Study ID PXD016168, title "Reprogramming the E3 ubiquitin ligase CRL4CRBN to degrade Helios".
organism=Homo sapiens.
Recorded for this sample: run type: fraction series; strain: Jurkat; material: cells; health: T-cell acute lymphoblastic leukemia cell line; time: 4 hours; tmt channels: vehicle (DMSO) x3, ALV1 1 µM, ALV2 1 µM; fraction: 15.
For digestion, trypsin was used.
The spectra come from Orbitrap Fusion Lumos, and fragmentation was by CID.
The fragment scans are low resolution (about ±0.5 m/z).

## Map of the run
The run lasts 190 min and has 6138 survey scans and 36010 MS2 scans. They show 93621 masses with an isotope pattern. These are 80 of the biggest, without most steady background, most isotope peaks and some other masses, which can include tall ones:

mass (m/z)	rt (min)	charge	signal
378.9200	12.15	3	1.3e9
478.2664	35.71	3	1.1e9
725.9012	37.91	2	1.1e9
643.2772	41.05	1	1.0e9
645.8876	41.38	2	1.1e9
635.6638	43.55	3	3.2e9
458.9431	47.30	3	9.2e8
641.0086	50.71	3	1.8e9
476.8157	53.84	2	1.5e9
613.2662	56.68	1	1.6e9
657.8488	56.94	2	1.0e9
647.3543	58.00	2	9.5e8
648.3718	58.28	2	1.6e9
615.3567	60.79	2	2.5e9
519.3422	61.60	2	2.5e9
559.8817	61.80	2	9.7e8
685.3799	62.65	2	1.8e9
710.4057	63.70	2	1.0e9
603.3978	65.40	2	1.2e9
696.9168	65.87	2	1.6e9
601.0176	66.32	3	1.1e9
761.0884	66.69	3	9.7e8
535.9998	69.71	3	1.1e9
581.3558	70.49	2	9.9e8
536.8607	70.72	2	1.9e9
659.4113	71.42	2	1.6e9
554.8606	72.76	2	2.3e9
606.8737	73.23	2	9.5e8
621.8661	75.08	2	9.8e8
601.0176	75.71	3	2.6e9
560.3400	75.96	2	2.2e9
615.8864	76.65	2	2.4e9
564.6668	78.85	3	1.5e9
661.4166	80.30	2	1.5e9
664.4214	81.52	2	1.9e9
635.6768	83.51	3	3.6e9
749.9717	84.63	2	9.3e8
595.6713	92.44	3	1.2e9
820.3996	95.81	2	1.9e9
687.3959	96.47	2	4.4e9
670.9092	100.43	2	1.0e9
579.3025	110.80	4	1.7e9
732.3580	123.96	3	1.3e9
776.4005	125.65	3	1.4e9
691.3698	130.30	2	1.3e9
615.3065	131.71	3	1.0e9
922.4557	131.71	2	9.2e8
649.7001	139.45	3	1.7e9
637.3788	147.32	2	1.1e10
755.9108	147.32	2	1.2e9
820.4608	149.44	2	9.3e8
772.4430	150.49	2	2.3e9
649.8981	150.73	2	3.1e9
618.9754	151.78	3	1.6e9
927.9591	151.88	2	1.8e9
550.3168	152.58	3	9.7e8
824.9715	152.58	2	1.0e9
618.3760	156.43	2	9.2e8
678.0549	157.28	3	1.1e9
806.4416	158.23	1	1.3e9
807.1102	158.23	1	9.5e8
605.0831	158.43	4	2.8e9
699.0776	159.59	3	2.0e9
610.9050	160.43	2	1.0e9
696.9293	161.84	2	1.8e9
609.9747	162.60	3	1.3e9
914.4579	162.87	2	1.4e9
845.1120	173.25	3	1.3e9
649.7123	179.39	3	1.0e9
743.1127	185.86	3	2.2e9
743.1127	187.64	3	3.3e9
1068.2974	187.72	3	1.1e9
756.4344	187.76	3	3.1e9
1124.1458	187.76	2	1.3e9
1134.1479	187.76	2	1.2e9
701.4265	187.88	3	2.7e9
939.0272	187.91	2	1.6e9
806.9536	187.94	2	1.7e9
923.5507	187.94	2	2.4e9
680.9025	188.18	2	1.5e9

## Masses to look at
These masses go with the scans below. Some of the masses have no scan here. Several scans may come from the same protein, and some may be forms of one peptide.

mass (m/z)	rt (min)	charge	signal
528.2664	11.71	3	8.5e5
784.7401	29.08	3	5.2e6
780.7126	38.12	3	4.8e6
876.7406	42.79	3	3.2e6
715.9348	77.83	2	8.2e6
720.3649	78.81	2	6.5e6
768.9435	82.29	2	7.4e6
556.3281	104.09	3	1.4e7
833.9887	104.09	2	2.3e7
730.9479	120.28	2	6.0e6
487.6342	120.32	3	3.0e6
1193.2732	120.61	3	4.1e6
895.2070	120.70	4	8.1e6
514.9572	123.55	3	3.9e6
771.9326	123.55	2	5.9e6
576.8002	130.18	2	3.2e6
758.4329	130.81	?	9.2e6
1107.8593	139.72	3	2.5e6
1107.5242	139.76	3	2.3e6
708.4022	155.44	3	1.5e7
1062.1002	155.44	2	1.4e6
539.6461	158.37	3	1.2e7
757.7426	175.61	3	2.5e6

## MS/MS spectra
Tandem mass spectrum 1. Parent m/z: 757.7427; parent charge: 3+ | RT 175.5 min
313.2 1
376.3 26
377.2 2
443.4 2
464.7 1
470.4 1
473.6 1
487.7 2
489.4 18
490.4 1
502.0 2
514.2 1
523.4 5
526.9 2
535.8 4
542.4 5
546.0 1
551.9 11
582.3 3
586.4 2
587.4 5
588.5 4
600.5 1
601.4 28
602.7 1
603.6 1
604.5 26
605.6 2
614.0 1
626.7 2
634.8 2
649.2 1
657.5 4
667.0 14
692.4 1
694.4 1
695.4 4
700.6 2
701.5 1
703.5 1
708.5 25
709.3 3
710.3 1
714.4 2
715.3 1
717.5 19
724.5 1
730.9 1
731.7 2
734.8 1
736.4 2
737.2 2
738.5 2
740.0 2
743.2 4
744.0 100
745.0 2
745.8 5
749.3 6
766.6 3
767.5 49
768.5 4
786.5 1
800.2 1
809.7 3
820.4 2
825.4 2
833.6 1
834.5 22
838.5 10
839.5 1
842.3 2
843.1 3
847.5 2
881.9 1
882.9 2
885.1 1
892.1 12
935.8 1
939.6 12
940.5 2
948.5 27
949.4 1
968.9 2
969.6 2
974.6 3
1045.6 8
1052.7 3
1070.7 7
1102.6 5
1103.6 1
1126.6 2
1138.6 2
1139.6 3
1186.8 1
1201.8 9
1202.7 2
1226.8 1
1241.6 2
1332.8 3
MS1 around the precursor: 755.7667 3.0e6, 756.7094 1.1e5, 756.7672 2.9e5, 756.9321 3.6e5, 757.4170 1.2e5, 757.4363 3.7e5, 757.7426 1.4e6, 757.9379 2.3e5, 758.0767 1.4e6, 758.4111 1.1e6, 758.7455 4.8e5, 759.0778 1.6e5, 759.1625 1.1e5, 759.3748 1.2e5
Potential peptides: {"(tmt)-NVVDGPYAGVMTAYDLK(tmt)": "99%"}
Protein: Alpha-1,6-mannosylglycoprotein 6-beta-N-acetylglucosaminyltransferase A (MGAT5, Q09328)
Identified fragments:
744.0	b13-H2O 2+
767.5	y4
601.4	b10 2+
948.5	b16 2+
376.3	y1
604.5	y3
708.5	b12-H2O 2+
834.5	b14 2+
717.5	b12 2+
489.4	y2
667.0	b11 2+
892.1	b15 2+
939.6	y6
551.9	b9 2+
838.5	y5
1201.8	b10
1045.6	b8
1070.7	y7
1102.6	b9
523.4	b8 2+
542.4	b3
587.4	y3-NH3
657.5	b4
768.5	y4 isotope
535.8	y7 2+
974.6	b7
1052.7	y7-H2O
1332.8	b11
714.4	b5
586.4	y3-H2O
882.9	b15-H2O 2+
1202.7	b10 isotope
377.2	y1 isotope
940.5	y6 isotope
605.6	y3 isotope
715.3	b5 isotope
1103.6	b9 isotope
490.4	y2 isotope
839.5	y5 isotope

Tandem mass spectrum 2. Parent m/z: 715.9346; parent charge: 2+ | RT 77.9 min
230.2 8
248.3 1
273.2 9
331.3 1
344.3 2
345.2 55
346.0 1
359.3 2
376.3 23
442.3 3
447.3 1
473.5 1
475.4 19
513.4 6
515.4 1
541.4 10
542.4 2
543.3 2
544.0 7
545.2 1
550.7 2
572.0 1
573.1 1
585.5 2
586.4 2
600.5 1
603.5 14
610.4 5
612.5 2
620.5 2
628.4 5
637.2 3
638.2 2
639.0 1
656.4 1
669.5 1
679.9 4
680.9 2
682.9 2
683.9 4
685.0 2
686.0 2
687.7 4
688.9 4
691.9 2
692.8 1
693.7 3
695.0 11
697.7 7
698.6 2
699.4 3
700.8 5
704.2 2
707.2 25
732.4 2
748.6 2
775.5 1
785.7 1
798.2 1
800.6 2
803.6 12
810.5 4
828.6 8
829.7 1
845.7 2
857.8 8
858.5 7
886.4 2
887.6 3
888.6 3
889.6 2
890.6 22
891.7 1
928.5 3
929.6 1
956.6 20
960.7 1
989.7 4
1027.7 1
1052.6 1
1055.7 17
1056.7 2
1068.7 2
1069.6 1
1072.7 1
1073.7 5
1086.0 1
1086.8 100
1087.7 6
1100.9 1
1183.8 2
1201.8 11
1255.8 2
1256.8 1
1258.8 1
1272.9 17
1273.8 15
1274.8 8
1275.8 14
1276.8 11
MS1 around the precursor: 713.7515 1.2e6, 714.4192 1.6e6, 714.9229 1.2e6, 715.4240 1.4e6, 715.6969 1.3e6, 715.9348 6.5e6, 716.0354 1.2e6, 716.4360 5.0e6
Potential peptides: {"(tmt)-DPVSSLQVK(tmt)": "99%"}
Protein: NADH dehydrogenase [ubiquinone] 1 alpha subcomplex assembly factor 4 (NDUFAF4, Q9P032)
Identified fragments:
1086.8	y8
345.2	b1
707.2	precursor-H2O 2+
376.3	y1
890.6	y6
956.6	b7
475.4	y2
1055.7	b8
603.5	y3
803.6	y5
541.4	b3
828.6	b6
544.0	y8 2+
513.4	a3
1087.7	y8 isotope
628.4	b4
610.4	b4-H2O
810.5	b6-H2O
989.7	y7
928.5	a7
442.3	b2
800.6	a6
586.4	y3-NH3
1068.7	y8-H2O
1056.7	b8 isotope
542.4	b3 isotope
829.7	b6 isotope
1069.6	y8-H2O isotope
891.7	y6 isotope

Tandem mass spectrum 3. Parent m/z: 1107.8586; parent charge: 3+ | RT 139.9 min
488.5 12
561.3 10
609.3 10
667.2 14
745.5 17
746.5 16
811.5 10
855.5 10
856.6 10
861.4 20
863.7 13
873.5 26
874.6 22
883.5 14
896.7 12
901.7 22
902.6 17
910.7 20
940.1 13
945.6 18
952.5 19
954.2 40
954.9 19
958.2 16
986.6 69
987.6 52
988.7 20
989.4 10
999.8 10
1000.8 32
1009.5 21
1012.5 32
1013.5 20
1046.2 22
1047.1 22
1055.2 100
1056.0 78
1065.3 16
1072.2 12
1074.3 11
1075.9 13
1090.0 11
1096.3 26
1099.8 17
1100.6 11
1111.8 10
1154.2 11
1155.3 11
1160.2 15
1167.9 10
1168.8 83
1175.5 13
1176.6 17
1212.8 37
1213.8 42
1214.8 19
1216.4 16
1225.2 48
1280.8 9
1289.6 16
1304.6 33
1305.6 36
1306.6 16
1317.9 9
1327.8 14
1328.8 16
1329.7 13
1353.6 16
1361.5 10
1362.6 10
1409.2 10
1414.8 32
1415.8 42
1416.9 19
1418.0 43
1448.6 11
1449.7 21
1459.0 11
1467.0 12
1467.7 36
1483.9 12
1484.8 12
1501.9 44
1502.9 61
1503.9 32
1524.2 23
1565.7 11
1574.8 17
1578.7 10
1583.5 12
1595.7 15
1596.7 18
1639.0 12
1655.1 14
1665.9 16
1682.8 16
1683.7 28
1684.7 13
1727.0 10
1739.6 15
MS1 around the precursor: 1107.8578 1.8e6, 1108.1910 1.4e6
Potential peptides: {"(tmt)-SYEC(cam)NEYEGSFSHSSDLILQQEVLTR with an M+1 precursor": "95%", "(tmt)-SYEC(cam)N(deam)EYEGSFSHSSDLILQQEVLTR": "5%"}
The 1 Da shift has two readings: isotope or deamidation.
Protein: Zinc finger protein 655 (ZNF655, Q8N720)
Identified fragments, taking the likeliest candidate:
1055.2	b16 2+
986.6	y8
1502.9	y25 2+
987.6	y8 isotope
1501.9	y13
954.2	b14 2+
1212.8	y10
1304.6	b8
1012.5	b6
1414.8	y12
873.5	y7
910.7	b13 2+
1013.5	b6 isotope
1596.7	b11 isotope
1099.8	y9
745.5	y6
1682.8	b12
1595.7	b11
1327.8	y11
883.5	b5
863.7	y15 2+
1175.5	b7
1639.0	y14
1467.0	b23 2+
488.5	y4
1448.6	b10
1100.6	y9 isotope
1578.7	b11-NH3
1362.6	b9 isotope
609.3	b3
855.5	y7-H2O or a5
1111.8	b17 2+
1361.5	b9

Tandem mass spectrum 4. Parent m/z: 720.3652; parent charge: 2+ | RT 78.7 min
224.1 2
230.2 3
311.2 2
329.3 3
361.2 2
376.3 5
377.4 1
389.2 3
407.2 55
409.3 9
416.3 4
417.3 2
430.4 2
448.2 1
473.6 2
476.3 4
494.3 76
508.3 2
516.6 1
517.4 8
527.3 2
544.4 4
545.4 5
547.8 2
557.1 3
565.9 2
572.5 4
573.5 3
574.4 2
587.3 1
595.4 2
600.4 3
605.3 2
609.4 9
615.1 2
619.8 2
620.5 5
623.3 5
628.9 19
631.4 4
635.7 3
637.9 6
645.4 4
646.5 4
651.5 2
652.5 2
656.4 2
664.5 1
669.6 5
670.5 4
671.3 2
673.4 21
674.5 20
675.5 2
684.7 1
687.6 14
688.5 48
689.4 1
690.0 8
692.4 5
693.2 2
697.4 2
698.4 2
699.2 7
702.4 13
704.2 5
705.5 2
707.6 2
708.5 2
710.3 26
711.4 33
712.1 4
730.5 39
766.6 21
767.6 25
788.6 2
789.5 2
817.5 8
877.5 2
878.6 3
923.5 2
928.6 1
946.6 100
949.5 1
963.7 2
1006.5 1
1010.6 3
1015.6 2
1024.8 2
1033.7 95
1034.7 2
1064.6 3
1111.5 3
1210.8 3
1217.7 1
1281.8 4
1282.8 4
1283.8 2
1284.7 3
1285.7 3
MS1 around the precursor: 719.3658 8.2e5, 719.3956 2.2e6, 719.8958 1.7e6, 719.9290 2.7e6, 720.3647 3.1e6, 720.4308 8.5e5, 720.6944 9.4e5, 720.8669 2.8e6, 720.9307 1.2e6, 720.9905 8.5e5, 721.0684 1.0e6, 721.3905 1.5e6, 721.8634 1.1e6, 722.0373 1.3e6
Potential peptides: {"(tmt)-VTSGGVSESPSGF": "99%"}
Protein: Serine/threonine-protein kinase Chk1 (CHEK1, O14757)
Identified fragments:
946.6	b8
1033.7	b9
494.3	y5
407.2	y4
730.5	b6
711.4	precursor-H2O 2+
710.3	y7
702.4	a6
517.4	b3
817.5	b7
623.3	y6
631.4	b5
476.3	y5-H2O
1111.5	y12
329.3	b1
389.2	y4-H2O
1010.6	y11
430.4	b2
1015.6	b9-H2O
1034.7	b9 isotope

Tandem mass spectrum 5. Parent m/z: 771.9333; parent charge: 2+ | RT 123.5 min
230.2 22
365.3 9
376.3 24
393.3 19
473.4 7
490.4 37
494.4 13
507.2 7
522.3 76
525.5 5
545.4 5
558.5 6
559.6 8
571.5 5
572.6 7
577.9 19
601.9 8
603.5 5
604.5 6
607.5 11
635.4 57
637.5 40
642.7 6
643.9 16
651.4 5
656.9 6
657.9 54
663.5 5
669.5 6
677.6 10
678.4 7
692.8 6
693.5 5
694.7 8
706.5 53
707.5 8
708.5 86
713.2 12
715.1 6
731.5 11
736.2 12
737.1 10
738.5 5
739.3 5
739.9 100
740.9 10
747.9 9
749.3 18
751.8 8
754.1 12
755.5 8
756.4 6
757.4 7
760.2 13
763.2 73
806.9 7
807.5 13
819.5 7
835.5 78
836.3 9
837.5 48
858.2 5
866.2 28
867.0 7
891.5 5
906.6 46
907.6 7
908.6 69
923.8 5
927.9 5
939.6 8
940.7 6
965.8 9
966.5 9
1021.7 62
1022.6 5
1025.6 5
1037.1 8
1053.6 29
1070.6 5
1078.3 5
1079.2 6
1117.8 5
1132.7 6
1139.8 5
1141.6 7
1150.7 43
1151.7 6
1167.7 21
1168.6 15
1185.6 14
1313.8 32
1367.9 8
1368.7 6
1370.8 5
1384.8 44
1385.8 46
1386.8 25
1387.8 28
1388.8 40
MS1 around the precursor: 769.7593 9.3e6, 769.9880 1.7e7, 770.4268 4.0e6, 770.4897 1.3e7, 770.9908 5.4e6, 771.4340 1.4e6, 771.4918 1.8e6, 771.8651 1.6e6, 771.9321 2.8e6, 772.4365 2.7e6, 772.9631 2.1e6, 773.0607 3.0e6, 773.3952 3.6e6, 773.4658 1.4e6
Potential peptides: {"(tmt)-YELAEAFNK(tmt)": "99%"}
Protein: E3 ubiquitin-protein ligase UBR1 (UBR1, Q8IWV7)
Identified fragments:
708.5	y4
835.5	b5
522.3	b2
763.2	precursor-H2O 2+
908.6	y6
1021.7	y7
635.4	b3
706.5	b4
837.5	y5
906.6	b6
1150.7	y8
637.5	y3
490.4	y2
1053.6	b7
376.3	y1
1167.7	b8
393.3	b1
1168.6	b8 isotope
494.4	a2
807.5	a5
607.5	a3
365.3	a1
836.3	b5 isotope
707.5	b4 isotope
907.6	b6 isotope
473.4	y2-NH3
819.5	y5-H2O
1151.7	y8 isotope
1132.7	y8-H2O
1022.6	y7 isotope
891.5	y6-NH3
1025.6	a7

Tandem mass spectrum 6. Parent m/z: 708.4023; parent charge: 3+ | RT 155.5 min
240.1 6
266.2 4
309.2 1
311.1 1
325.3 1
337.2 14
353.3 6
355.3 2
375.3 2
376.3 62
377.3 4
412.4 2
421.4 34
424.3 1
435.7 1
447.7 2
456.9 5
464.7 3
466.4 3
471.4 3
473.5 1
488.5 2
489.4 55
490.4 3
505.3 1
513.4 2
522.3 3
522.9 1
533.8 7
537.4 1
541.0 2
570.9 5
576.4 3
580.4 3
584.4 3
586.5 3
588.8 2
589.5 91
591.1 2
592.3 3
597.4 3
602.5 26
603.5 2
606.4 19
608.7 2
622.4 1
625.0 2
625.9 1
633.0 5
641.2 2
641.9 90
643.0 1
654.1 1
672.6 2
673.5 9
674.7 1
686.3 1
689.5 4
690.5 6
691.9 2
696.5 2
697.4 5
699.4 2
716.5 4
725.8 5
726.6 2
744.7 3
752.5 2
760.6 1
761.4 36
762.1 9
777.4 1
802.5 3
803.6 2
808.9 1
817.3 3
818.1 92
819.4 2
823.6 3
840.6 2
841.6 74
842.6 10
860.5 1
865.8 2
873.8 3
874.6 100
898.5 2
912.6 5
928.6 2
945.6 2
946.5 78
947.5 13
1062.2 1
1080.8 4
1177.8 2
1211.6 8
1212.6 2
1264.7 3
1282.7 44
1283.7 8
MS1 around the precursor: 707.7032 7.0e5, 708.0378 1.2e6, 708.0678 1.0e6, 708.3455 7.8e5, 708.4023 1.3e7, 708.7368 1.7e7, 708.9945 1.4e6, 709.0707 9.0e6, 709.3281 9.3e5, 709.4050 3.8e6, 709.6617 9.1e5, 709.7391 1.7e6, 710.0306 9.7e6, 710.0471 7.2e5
Potential peptides: {"(tmt)-WNGETEPPAAPAALLK(tmt)": "99%"}
Protein: Caskin-2 (CASKIN2, Q8WXE0)
Identified fragments:
874.6	b15 2+
818.1	b14 2+
589.5	y10 2+
641.9	b10 2+
946.5	b6
841.6	y6
376.3	y1
489.4	y2
1282.7	b10
761.4	b13 2+
421.4	y6 2+
602.5	y3
606.4	b9 2+
337.2	y4 2+
947.5	b6 isotope
842.6	y6 isotope
673.5	y4
1283.7	b10 isotope
1211.6	b9
690.5	b11 2+
633.0	b10-H2O 2+
912.6	y7
570.9	b8 2+
456.9	y7 2+
377.3	y1 isotope
716.5	b4
1080.8	y9
597.4	b9-H2O 2+
823.6	y6-H2O
490.4	y2 isotope
1264.7	b10-H2O
471.4	y2-H2O
744.7	y5
928.6	b6-H2O
1177.8	y10
752.5	b13-H2O 2+
1212.6	b9 isotope
603.5	y3 isotope
674.7	y4 isotope

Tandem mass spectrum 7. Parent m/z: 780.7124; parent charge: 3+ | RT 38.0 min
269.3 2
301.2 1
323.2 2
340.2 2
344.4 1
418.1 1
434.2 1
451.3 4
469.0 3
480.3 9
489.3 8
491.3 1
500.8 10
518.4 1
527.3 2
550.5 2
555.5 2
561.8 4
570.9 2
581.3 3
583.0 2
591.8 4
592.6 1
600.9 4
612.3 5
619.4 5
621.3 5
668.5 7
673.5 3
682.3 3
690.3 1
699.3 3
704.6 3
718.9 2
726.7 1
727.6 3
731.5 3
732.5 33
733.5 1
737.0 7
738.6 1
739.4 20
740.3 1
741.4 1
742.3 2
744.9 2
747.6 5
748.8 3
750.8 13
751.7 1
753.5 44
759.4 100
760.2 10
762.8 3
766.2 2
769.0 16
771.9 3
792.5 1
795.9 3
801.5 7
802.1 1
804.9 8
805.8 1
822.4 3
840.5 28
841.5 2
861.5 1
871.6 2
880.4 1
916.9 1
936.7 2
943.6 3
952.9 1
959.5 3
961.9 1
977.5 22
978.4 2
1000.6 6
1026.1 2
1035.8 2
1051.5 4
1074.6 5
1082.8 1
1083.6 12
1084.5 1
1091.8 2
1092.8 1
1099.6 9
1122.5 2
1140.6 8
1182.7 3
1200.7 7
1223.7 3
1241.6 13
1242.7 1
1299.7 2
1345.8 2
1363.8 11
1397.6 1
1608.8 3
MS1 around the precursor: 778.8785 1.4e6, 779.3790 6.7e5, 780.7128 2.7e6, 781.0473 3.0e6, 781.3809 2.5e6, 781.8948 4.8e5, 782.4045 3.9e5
Potential peptides: {"(tmt)-NM(ox)QLPNGVTYHTGTYQDR": "99%"}
Protein: Mediator of RNA polymerase II transcription subunit 30 (MED30, Q96HR3)
Identified fragments:
732.5	b4
840.5	y7
977.5	y8
739.4	y6
750.8	b11 2+
1241.6	y10
1083.6	b17 2+
1363.8	b10
500.8	b7 2+
480.3	y8-H2O 2+
1099.6	b8
1140.6	y9
804.9	y14 2+
489.3	y8 2+
1200.7	b9
1000.6	b7
621.3	y10 2+
1074.6	b17-H2O 2+
619.4	b3
600.9	b9 2+
581.3	y4
1608.8	y14
795.9	y14-H2O 2+
959.5	y8-H2O
943.6	b6
1182.7	b9-H2O
1223.7	y10-H2O
673.5	b10-H2O 2+
699.3	y12 2+
822.4	y7-H2O
570.9	y9 2+
1026.1	b16 2+
978.4	y8 isotope
841.5	y7 isotope
740.3	y6 isotope
1242.7	y10 isotope
733.5	b4 isotope

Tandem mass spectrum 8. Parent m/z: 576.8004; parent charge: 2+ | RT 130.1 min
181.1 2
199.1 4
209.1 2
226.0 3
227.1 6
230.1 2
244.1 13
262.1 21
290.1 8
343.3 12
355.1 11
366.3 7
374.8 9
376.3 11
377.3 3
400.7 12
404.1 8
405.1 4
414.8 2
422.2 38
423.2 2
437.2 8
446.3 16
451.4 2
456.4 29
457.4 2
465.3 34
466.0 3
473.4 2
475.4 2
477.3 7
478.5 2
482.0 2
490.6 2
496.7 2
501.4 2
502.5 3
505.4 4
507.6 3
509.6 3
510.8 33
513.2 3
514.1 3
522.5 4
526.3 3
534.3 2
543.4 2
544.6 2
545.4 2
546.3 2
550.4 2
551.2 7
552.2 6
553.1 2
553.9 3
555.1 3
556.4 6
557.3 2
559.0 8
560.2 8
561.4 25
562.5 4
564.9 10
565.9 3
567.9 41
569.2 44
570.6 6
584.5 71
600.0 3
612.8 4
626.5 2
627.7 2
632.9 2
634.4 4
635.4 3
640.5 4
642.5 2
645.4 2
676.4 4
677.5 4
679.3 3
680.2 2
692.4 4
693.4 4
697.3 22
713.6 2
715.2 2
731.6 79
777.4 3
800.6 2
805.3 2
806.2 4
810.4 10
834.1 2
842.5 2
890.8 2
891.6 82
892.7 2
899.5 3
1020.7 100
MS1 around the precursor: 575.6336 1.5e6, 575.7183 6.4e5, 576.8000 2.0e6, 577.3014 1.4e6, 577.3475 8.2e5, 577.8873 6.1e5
Potential peptides: {"(tmt)-LLQFC(cam)EN": "99%"}
Protein: Chromatin assembly factor 1 subunit A (CHAF1A, Q13111)
Identified fragments:
1020.7	b6
891.6	b5
731.6	b4
584.5	b3
569.2	y4
567.9	precursor-H2O 2+
422.2	y3
456.4	b2
697.3	y5
262.1	y2
244.1	y2-H2O
343.3	b1
810.4	y6
404.1	y3-H2O
551.2	y4-H2O
556.4	a3
679.3	y5-H2O
892.7	b5 isotope
457.4	b2 isotope
423.2	y3 isotope

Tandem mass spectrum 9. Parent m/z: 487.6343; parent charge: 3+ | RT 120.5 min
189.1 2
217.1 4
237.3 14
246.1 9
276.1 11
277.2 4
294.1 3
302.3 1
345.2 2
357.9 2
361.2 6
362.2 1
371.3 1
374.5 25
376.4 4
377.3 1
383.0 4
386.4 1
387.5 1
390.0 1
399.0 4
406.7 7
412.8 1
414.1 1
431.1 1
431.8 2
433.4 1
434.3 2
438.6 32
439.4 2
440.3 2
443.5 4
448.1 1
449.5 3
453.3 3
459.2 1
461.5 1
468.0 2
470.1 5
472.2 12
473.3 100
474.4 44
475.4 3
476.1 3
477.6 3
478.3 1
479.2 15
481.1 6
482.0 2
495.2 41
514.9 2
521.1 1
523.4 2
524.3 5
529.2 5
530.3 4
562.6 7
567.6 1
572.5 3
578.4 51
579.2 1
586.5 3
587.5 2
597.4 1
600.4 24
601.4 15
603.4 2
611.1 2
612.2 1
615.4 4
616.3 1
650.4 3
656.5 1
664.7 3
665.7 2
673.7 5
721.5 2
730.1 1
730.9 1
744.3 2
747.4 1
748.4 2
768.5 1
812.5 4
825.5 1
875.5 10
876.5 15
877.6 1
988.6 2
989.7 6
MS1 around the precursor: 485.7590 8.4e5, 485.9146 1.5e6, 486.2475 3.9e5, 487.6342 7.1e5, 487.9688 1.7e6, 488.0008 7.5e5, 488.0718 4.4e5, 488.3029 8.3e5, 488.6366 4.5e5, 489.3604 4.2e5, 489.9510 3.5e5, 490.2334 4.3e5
Potential peptides: {"(tmt)-MLLSSNIPK(tmt)": "90%"}
Protein: Isoform 5 of 3',5'-cyclic-AMP phosphodiesterase 4D (PDE4D, Q08499-6) (or a close relative)
Identified fragments:
473.3	y2
495.2	b7 2+
438.6	b6 2+
237.3	y2 2+
875.5	b6
361.2	b1
376.4	y1
586.5	y3
377.3	y1 isotope
362.2	b1 isotope

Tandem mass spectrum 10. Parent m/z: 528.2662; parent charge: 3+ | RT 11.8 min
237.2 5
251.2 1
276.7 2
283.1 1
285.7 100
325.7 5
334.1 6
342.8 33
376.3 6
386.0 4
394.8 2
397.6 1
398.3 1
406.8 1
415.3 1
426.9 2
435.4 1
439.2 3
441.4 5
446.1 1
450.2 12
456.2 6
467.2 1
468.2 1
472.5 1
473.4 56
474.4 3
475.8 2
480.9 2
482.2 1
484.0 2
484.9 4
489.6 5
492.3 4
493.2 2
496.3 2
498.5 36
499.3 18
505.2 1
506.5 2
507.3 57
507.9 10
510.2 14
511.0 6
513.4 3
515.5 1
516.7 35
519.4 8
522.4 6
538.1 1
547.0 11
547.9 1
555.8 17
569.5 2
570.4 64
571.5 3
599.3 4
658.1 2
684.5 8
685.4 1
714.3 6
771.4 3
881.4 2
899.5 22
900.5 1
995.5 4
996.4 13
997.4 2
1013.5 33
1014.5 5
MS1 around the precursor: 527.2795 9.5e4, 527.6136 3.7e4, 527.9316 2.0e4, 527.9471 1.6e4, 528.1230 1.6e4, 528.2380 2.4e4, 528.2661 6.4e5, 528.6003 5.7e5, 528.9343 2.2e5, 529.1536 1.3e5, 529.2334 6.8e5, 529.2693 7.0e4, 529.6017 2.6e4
Potential peptides: {"HLSTC(cam)DGQNPPK(tmt)": "99%"}
Protein: NF-kappa-B-repressing factor (NKRF, O15226)
Identified fragments:
285.7	y3 2+
570.4	y3
507.3	b9 2+
473.4	y2
498.5	b9-H2O 2+
1013.5	b9
342.8	y4 2+
899.5	b8
555.8	b10 2+
996.4	b9-NH3
450.2	b8 2+
547.0	b10-H2O 2+
684.5	y4
376.3	y1
714.3	b6
441.4	b8-H2O 2+
1014.5	b9 isotope
237.2	y2 2+
599.3	b5
995.5	b9-H2O
571.5	y3 isotope
771.4	b7
439.2	b4
474.4	y2 isotope
881.4	b8-H2O
997.4	b9-NH3 isotope
900.5	b8 isotope
685.4	y4 isotope

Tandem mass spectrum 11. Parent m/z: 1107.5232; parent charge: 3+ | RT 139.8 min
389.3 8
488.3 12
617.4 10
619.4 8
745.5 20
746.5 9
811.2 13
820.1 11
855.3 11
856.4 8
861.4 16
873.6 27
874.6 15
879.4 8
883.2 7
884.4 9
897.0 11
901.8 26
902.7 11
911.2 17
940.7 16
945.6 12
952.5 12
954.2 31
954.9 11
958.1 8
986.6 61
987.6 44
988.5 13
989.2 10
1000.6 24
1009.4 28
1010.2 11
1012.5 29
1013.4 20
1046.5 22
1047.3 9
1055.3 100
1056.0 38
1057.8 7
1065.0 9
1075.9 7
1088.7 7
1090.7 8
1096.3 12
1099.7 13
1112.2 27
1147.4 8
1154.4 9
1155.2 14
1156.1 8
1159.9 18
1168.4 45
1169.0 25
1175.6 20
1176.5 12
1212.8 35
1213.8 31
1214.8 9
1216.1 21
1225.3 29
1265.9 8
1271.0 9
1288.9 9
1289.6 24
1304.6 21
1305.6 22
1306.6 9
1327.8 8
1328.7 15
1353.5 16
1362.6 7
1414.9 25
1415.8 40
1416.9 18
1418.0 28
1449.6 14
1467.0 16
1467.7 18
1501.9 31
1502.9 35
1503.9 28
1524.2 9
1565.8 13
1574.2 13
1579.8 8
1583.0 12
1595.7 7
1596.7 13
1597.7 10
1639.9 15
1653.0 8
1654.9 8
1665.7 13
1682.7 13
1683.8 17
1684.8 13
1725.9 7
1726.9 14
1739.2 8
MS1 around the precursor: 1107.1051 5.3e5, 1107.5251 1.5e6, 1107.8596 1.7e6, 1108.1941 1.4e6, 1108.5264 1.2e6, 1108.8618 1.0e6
Potential peptides: {"(tmt)-SYEC(cam)NEYEGSFSHSSDLILQQEVLTR": "99%"}
Protein: Zinc finger protein 655 (ZNF655, Q8N720)
Identified fragments:
1055.3	b16 2+
986.6	y8
1168.4	b18 2+
987.6	y8 isotope
1212.8	y10
1502.9	y25 2+
1501.9	y13
1213.8	y10 isotope
954.2	b14 2+
1012.5	b6
873.6	y7
1414.9	y12
1304.6	b8
745.5	y6
1175.6	b7
1013.4	b6 isotope
1467.0	b23 2+
874.6	y7 isotope
1155.2	y20 2+
1099.7	y9
1682.7	b12
1665.7	b12-NH3
488.3	y4
1176.5	b7 isotope
820.1	y14 2+
617.4	y5
746.5	y6 isotope
1288.9	b20 2+
1327.8	y11
389.3	y3
1595.7	b11
1725.9	y15

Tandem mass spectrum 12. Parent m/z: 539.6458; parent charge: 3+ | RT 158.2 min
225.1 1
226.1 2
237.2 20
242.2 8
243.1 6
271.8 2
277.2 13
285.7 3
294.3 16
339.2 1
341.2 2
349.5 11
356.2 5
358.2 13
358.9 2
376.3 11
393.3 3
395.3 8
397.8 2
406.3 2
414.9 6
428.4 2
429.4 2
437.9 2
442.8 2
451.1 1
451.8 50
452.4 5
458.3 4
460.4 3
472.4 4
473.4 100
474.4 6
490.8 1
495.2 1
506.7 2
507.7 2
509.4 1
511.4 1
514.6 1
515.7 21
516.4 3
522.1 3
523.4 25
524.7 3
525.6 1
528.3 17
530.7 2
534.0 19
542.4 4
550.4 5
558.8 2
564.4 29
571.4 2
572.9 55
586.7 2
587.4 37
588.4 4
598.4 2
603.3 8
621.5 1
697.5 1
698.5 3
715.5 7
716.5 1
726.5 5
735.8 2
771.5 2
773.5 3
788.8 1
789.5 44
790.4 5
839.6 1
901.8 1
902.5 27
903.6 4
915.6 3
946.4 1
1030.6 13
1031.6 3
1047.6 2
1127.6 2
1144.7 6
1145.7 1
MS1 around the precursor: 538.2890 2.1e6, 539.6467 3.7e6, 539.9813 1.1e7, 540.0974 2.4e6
Potential peptides: {"(tmt)-LEMWLQNPK(tmt)": "99%"}
Protein: Integrator complex subunit 1 (INTS1, Q8N201)
Identified fragments:
473.4	y2
572.9	b7 2+
451.8	b5 2+
789.5	b4
587.4	y3
902.5	b5
515.7	b6 2+
534.0	precursor-H2O 3+
294.3	y3 2+
1030.6	b6
358.2	y4 2+
376.3	y1
603.3	b3
395.3	b4 2+
715.5	y4
1144.7	b7
474.4	y2 isotope
414.9	y5 2+
790.4	b4 isotope
903.6	b5 isotope
588.4	y3 isotope
472.4	b2
698.5	y4-NH3
1031.6	b6 isotope
442.8	b5-H2O 2+
716.5	y4 isotope

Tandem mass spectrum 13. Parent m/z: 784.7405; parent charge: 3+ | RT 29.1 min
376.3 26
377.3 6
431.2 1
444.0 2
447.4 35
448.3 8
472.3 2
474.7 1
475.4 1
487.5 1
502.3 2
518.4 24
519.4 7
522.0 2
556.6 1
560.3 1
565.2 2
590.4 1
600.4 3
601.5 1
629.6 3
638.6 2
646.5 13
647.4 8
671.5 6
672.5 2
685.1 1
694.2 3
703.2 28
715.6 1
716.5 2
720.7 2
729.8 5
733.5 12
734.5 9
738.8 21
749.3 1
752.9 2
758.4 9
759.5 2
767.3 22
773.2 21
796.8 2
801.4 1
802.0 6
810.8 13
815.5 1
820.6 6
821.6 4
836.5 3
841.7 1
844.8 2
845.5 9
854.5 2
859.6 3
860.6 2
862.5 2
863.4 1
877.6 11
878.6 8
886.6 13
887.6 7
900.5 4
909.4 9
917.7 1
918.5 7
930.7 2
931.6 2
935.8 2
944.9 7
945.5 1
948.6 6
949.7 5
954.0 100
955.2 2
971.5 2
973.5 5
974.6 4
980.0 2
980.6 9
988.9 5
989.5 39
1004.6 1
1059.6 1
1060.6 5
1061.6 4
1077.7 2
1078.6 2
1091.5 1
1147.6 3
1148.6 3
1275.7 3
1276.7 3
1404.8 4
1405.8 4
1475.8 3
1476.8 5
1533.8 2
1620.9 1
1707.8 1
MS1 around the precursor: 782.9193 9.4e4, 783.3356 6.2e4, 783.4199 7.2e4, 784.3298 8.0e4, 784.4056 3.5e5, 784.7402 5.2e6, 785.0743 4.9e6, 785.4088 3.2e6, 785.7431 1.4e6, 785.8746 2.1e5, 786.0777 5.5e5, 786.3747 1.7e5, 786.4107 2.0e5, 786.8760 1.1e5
Potential peptides: {"(tmt)-LEQASGASSSQEAGSSQAAK(tmt)": "99%"}
Protein: tRNA-splicing endonuclease subunit Sen34 (TSEN34, Q9BSV6)
Identified fragments:
447.4	y2
703.2	b12 2+
376.3	y1
518.4	y3
767.3	b14 2+
738.8	b13 2+
810.8	b15 2+
646.5	y4
886.6	b7
733.5	y5
877.6	y7
758.4	b5
448.3	y2 isotope
878.6	y7 isotope
519.4	y3 isotope
887.6	b7 isotope
671.5	b4
948.6	y8
820.6	y6
377.3	y1 isotope
973.5	b8
1404.8	b12
821.6	y6 isotope
1147.6	b10
1275.7	b11
1475.8	b13
859.6	y7-H2O
600.4	b3
672.5	b4 isotope
472.3	b2
931.6	y8-NH3
759.5	b5 isotope

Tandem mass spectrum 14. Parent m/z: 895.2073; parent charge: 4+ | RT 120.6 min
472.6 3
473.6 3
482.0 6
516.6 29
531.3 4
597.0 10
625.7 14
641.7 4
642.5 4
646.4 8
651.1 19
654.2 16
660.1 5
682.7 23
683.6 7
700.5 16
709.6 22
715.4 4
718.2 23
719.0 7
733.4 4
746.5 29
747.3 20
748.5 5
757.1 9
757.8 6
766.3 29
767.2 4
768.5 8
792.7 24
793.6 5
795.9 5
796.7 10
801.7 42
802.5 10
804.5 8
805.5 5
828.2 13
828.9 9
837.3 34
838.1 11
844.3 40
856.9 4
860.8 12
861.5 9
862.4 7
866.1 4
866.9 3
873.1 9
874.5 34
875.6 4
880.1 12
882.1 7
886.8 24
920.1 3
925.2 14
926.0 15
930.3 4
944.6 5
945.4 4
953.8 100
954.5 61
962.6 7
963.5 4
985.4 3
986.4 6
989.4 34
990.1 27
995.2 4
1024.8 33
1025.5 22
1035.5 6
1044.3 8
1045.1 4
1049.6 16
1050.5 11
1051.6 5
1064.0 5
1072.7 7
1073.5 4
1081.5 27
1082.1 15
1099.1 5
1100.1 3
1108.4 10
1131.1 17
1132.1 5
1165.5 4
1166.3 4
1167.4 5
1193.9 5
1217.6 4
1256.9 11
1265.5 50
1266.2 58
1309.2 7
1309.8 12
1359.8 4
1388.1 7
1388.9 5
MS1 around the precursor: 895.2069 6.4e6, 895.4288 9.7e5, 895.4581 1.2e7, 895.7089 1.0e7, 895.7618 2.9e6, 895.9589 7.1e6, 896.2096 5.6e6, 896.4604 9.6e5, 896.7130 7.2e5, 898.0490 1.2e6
Potential peptides: {"(tmt)-DSVDSAGTSPTAVLAAGEEVGAGGGPGGGRPGAGTPLR": "99%"}
Protein: Tumor protein p63-regulated gene 1-like protein (TPRG1L, Q5T0D9)
Identified fragments:
953.8	y22 2+
1265.5	y29 2+
801.7	b15 2+
989.4	y23 2+
1024.8	y24 2+
746.5	y18 2+
1081.5	y25 2+
718.2	y17 2+
682.7	y16 2+
1049.6	b9
925.2	y21 2+
860.8	y20 2+
1050.5	b9 isotope
1108.4	b22 2+
597.0	y13 2+
873.1	y30 3+
861.5	b7
804.5	b6
1044.3	b20 2+
646.4	b4
768.5	y8
962.6	b8
805.5	b6 isotope
733.4	b5
1166.3	y27 2+
531.3	b3

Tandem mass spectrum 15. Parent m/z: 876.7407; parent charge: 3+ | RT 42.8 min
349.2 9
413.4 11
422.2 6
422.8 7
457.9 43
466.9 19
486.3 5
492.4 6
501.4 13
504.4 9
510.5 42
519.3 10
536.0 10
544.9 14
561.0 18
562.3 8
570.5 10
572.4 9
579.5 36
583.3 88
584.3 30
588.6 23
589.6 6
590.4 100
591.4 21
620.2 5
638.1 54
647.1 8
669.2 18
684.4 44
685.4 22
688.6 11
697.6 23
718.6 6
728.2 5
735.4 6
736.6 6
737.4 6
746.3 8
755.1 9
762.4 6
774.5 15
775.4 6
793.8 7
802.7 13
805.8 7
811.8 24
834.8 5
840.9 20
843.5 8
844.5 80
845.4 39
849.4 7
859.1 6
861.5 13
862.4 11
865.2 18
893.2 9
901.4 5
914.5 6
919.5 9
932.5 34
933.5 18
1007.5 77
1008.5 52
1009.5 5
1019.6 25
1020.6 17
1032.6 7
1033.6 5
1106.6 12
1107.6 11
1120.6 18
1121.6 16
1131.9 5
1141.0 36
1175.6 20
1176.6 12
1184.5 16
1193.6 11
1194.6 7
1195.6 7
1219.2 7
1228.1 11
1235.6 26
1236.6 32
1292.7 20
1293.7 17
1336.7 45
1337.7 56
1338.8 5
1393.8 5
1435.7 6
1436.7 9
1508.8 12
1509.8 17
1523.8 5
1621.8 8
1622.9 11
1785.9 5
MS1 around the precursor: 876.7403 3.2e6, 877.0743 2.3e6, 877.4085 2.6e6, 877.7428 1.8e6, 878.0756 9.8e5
Potential peptides: {"(tmt)-DSSAPSSASSSVTDLYC(cam)TPHSSR": "99%"}
Protein: Isoform 3 of COP9 signalosome complex subunit 1 (GPS1, Q13098-6)
Identified fragments:
590.4	b4
583.3	y5
844.5	y7
1007.5	y8
638.1	b12-H2O 2+
1008.5	y8 isotope
1336.7	y11
684.4	y6
510.5	b9 2+
845.4	y7 isotope
1141.0	b20 2+
932.5	b8
584.3	y5 isotope
1235.6	y10
1019.6	b9
811.8	b15 2+
697.6	b13 2+
588.6	b11-H2O 2+
685.4	y6 isotope
591.4	b4 isotope
1292.7	b12
466.9	b8 2+
1120.6	y9
933.5	b8 isotope
669.2	y11 2+
1020.6	b9 isotope
1293.7	b12 isotope
1121.6	y9 isotope
1184.5	b21 2+
774.5	b6
861.5	b7
1106.6	b10
1508.8	b14
688.6	b13-H2O 2+
1193.6	b11
1107.6	b10 isotope
519.3	b3
755.1	b14 2+
504.4	y8 2+
349.2	y3
893.2	b16 2+
572.4	b4-H2O
843.5	b7-H2O
1621.8	b15
647.1	b12 2+
422.8	y7 2+
1194.6	b11 isotope
718.6	y12 2+
914.5	b8-H2O
1435.7	y12
775.4	b6 isotope
1393.8	b13
486.3	y4

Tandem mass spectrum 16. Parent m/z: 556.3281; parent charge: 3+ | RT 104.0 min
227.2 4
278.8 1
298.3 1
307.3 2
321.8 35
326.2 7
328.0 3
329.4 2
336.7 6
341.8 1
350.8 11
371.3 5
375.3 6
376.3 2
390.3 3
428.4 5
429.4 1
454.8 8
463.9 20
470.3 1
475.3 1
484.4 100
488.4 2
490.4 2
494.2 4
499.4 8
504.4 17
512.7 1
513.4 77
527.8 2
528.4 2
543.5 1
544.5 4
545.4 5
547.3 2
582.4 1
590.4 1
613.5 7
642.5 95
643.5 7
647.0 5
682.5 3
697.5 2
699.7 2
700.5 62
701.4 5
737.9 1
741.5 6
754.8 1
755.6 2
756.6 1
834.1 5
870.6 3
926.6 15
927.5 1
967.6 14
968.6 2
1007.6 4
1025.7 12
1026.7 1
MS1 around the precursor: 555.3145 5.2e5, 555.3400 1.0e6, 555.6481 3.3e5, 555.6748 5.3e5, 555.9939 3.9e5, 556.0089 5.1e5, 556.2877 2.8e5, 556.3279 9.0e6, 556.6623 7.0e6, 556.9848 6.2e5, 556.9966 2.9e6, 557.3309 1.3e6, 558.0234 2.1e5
Potential peptides: {"(tmt)-VVQGSPEVPGITVR": "99%"}
Protein: Integrator complex subunit 1 (INTS1, Q8N201)
Identified fragments:
484.4	y9 2+
642.5	y6
513.4	b8 2+
700.5	b5
321.8	y6 2+
463.9	b7 2+
504.4	b8-H2O 2+
926.6	b7
967.6	y9
1025.7	b8
350.8	b5 2+
454.8	b7-H2O 2+
643.5	y6 isotope
613.5	b4
741.5	y7
375.3	y3
647.0	b11 2+
545.4	y5
371.3	y7 2+
428.4	b2
701.4	b5 isotope
1007.6	b8-H2O
682.5	b5-H2O
870.6	y8
547.3	y11-H2O 2+
697.5	b12 2+
376.3	y3 isotope
488.4	y4
968.6	y9 isotope
1026.7	b8 isotope
927.5	b7 isotope
429.4	b2 isotope

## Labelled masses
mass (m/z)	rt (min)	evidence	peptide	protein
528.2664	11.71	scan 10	HLSTC(cam)DGQNPPK(tmt)	NKRF
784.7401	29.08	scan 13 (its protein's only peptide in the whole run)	(tmt)-LEQASGASSSQEAGSSQAAK(tmt)	TSEN34 (rests on one peptide)
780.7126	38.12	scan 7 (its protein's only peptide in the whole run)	(tmt)-NM(ox)QLPNGVTYHTGTYQDR	MED30 (rests on one peptide)
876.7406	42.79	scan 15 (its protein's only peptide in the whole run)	(tmt)-DSSAPSSASSSVTDLYC(cam)TPHSSR	GPS1 (rests on one peptide)
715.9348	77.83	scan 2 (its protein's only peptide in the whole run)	(tmt)-DPVSSLQVK(tmt)	NDUFAF4 (rests on one peptide)
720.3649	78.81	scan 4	(tmt)-VTSGGVSESPSGF	CHEK1
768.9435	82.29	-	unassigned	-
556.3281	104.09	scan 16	(tmt)-VVQGSPEVPGITVR	INTS1
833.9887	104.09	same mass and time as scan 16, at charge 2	(tmt)-VVQGSPEVPGITVR	INTS1
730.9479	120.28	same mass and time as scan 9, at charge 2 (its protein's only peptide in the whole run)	(tmt)-MLLSSNIPK(tmt)	PDE4D (or a close relative) (rests on one peptide)
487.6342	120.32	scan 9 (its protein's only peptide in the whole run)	(tmt)-MLLSSNIPK(tmt)	PDE4D (or a close relative) (rests on one peptide)
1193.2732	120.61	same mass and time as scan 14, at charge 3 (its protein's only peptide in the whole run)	(tmt)-DSVDSAGTSPTAVLAAGEEVGAGGGPGGGRPGAGTPLR	TPRG1L (rests on one peptide)
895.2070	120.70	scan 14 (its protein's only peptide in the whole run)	(tmt)-DSVDSAGTSPTAVLAAGEEVGAGGGPGGGRPGAGTPLR	TPRG1L (rests on one peptide)
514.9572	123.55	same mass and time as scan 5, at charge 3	(tmt)-YELAEAFNK(tmt)	UBR1
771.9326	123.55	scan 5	(tmt)-YELAEAFNK(tmt)	UBR1
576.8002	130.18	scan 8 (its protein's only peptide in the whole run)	(tmt)-LLQFC(cam)EN	CHAF1A (rests on one peptide)
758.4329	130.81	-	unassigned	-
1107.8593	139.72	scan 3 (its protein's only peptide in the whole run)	(tmt)-SYEC(cam)NEYEGSFSHSSDLILQQEVLTR with an M+1 precursor	ZNF655 (rests on one peptide)
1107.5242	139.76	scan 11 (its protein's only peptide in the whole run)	(tmt)-SYEC(cam)NEYEGSFSHSSDLILQQEVLTR	ZNF655 (rests on one peptide)
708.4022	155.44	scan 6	(tmt)-WNGETEPPAAPAALLK(tmt)	CASKIN2
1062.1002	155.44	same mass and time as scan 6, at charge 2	(tmt)-WNGETEPPAAPAALLK(tmt)	CASKIN2
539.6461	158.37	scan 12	(tmt)-LEMWLQNPK(tmt)	INTS1
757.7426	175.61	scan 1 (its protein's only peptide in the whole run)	(tmt)-NVVDGPYAGVMTAYDLK(tmt)	MGAT5 (rests on one peptide)

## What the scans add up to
- Scans 12 and 16: 2 peptides of Integrator complex subunit 1 (INTS1, Q8N201). These scans cover residues 371-379 and 1391-1404 of its 2190 residues.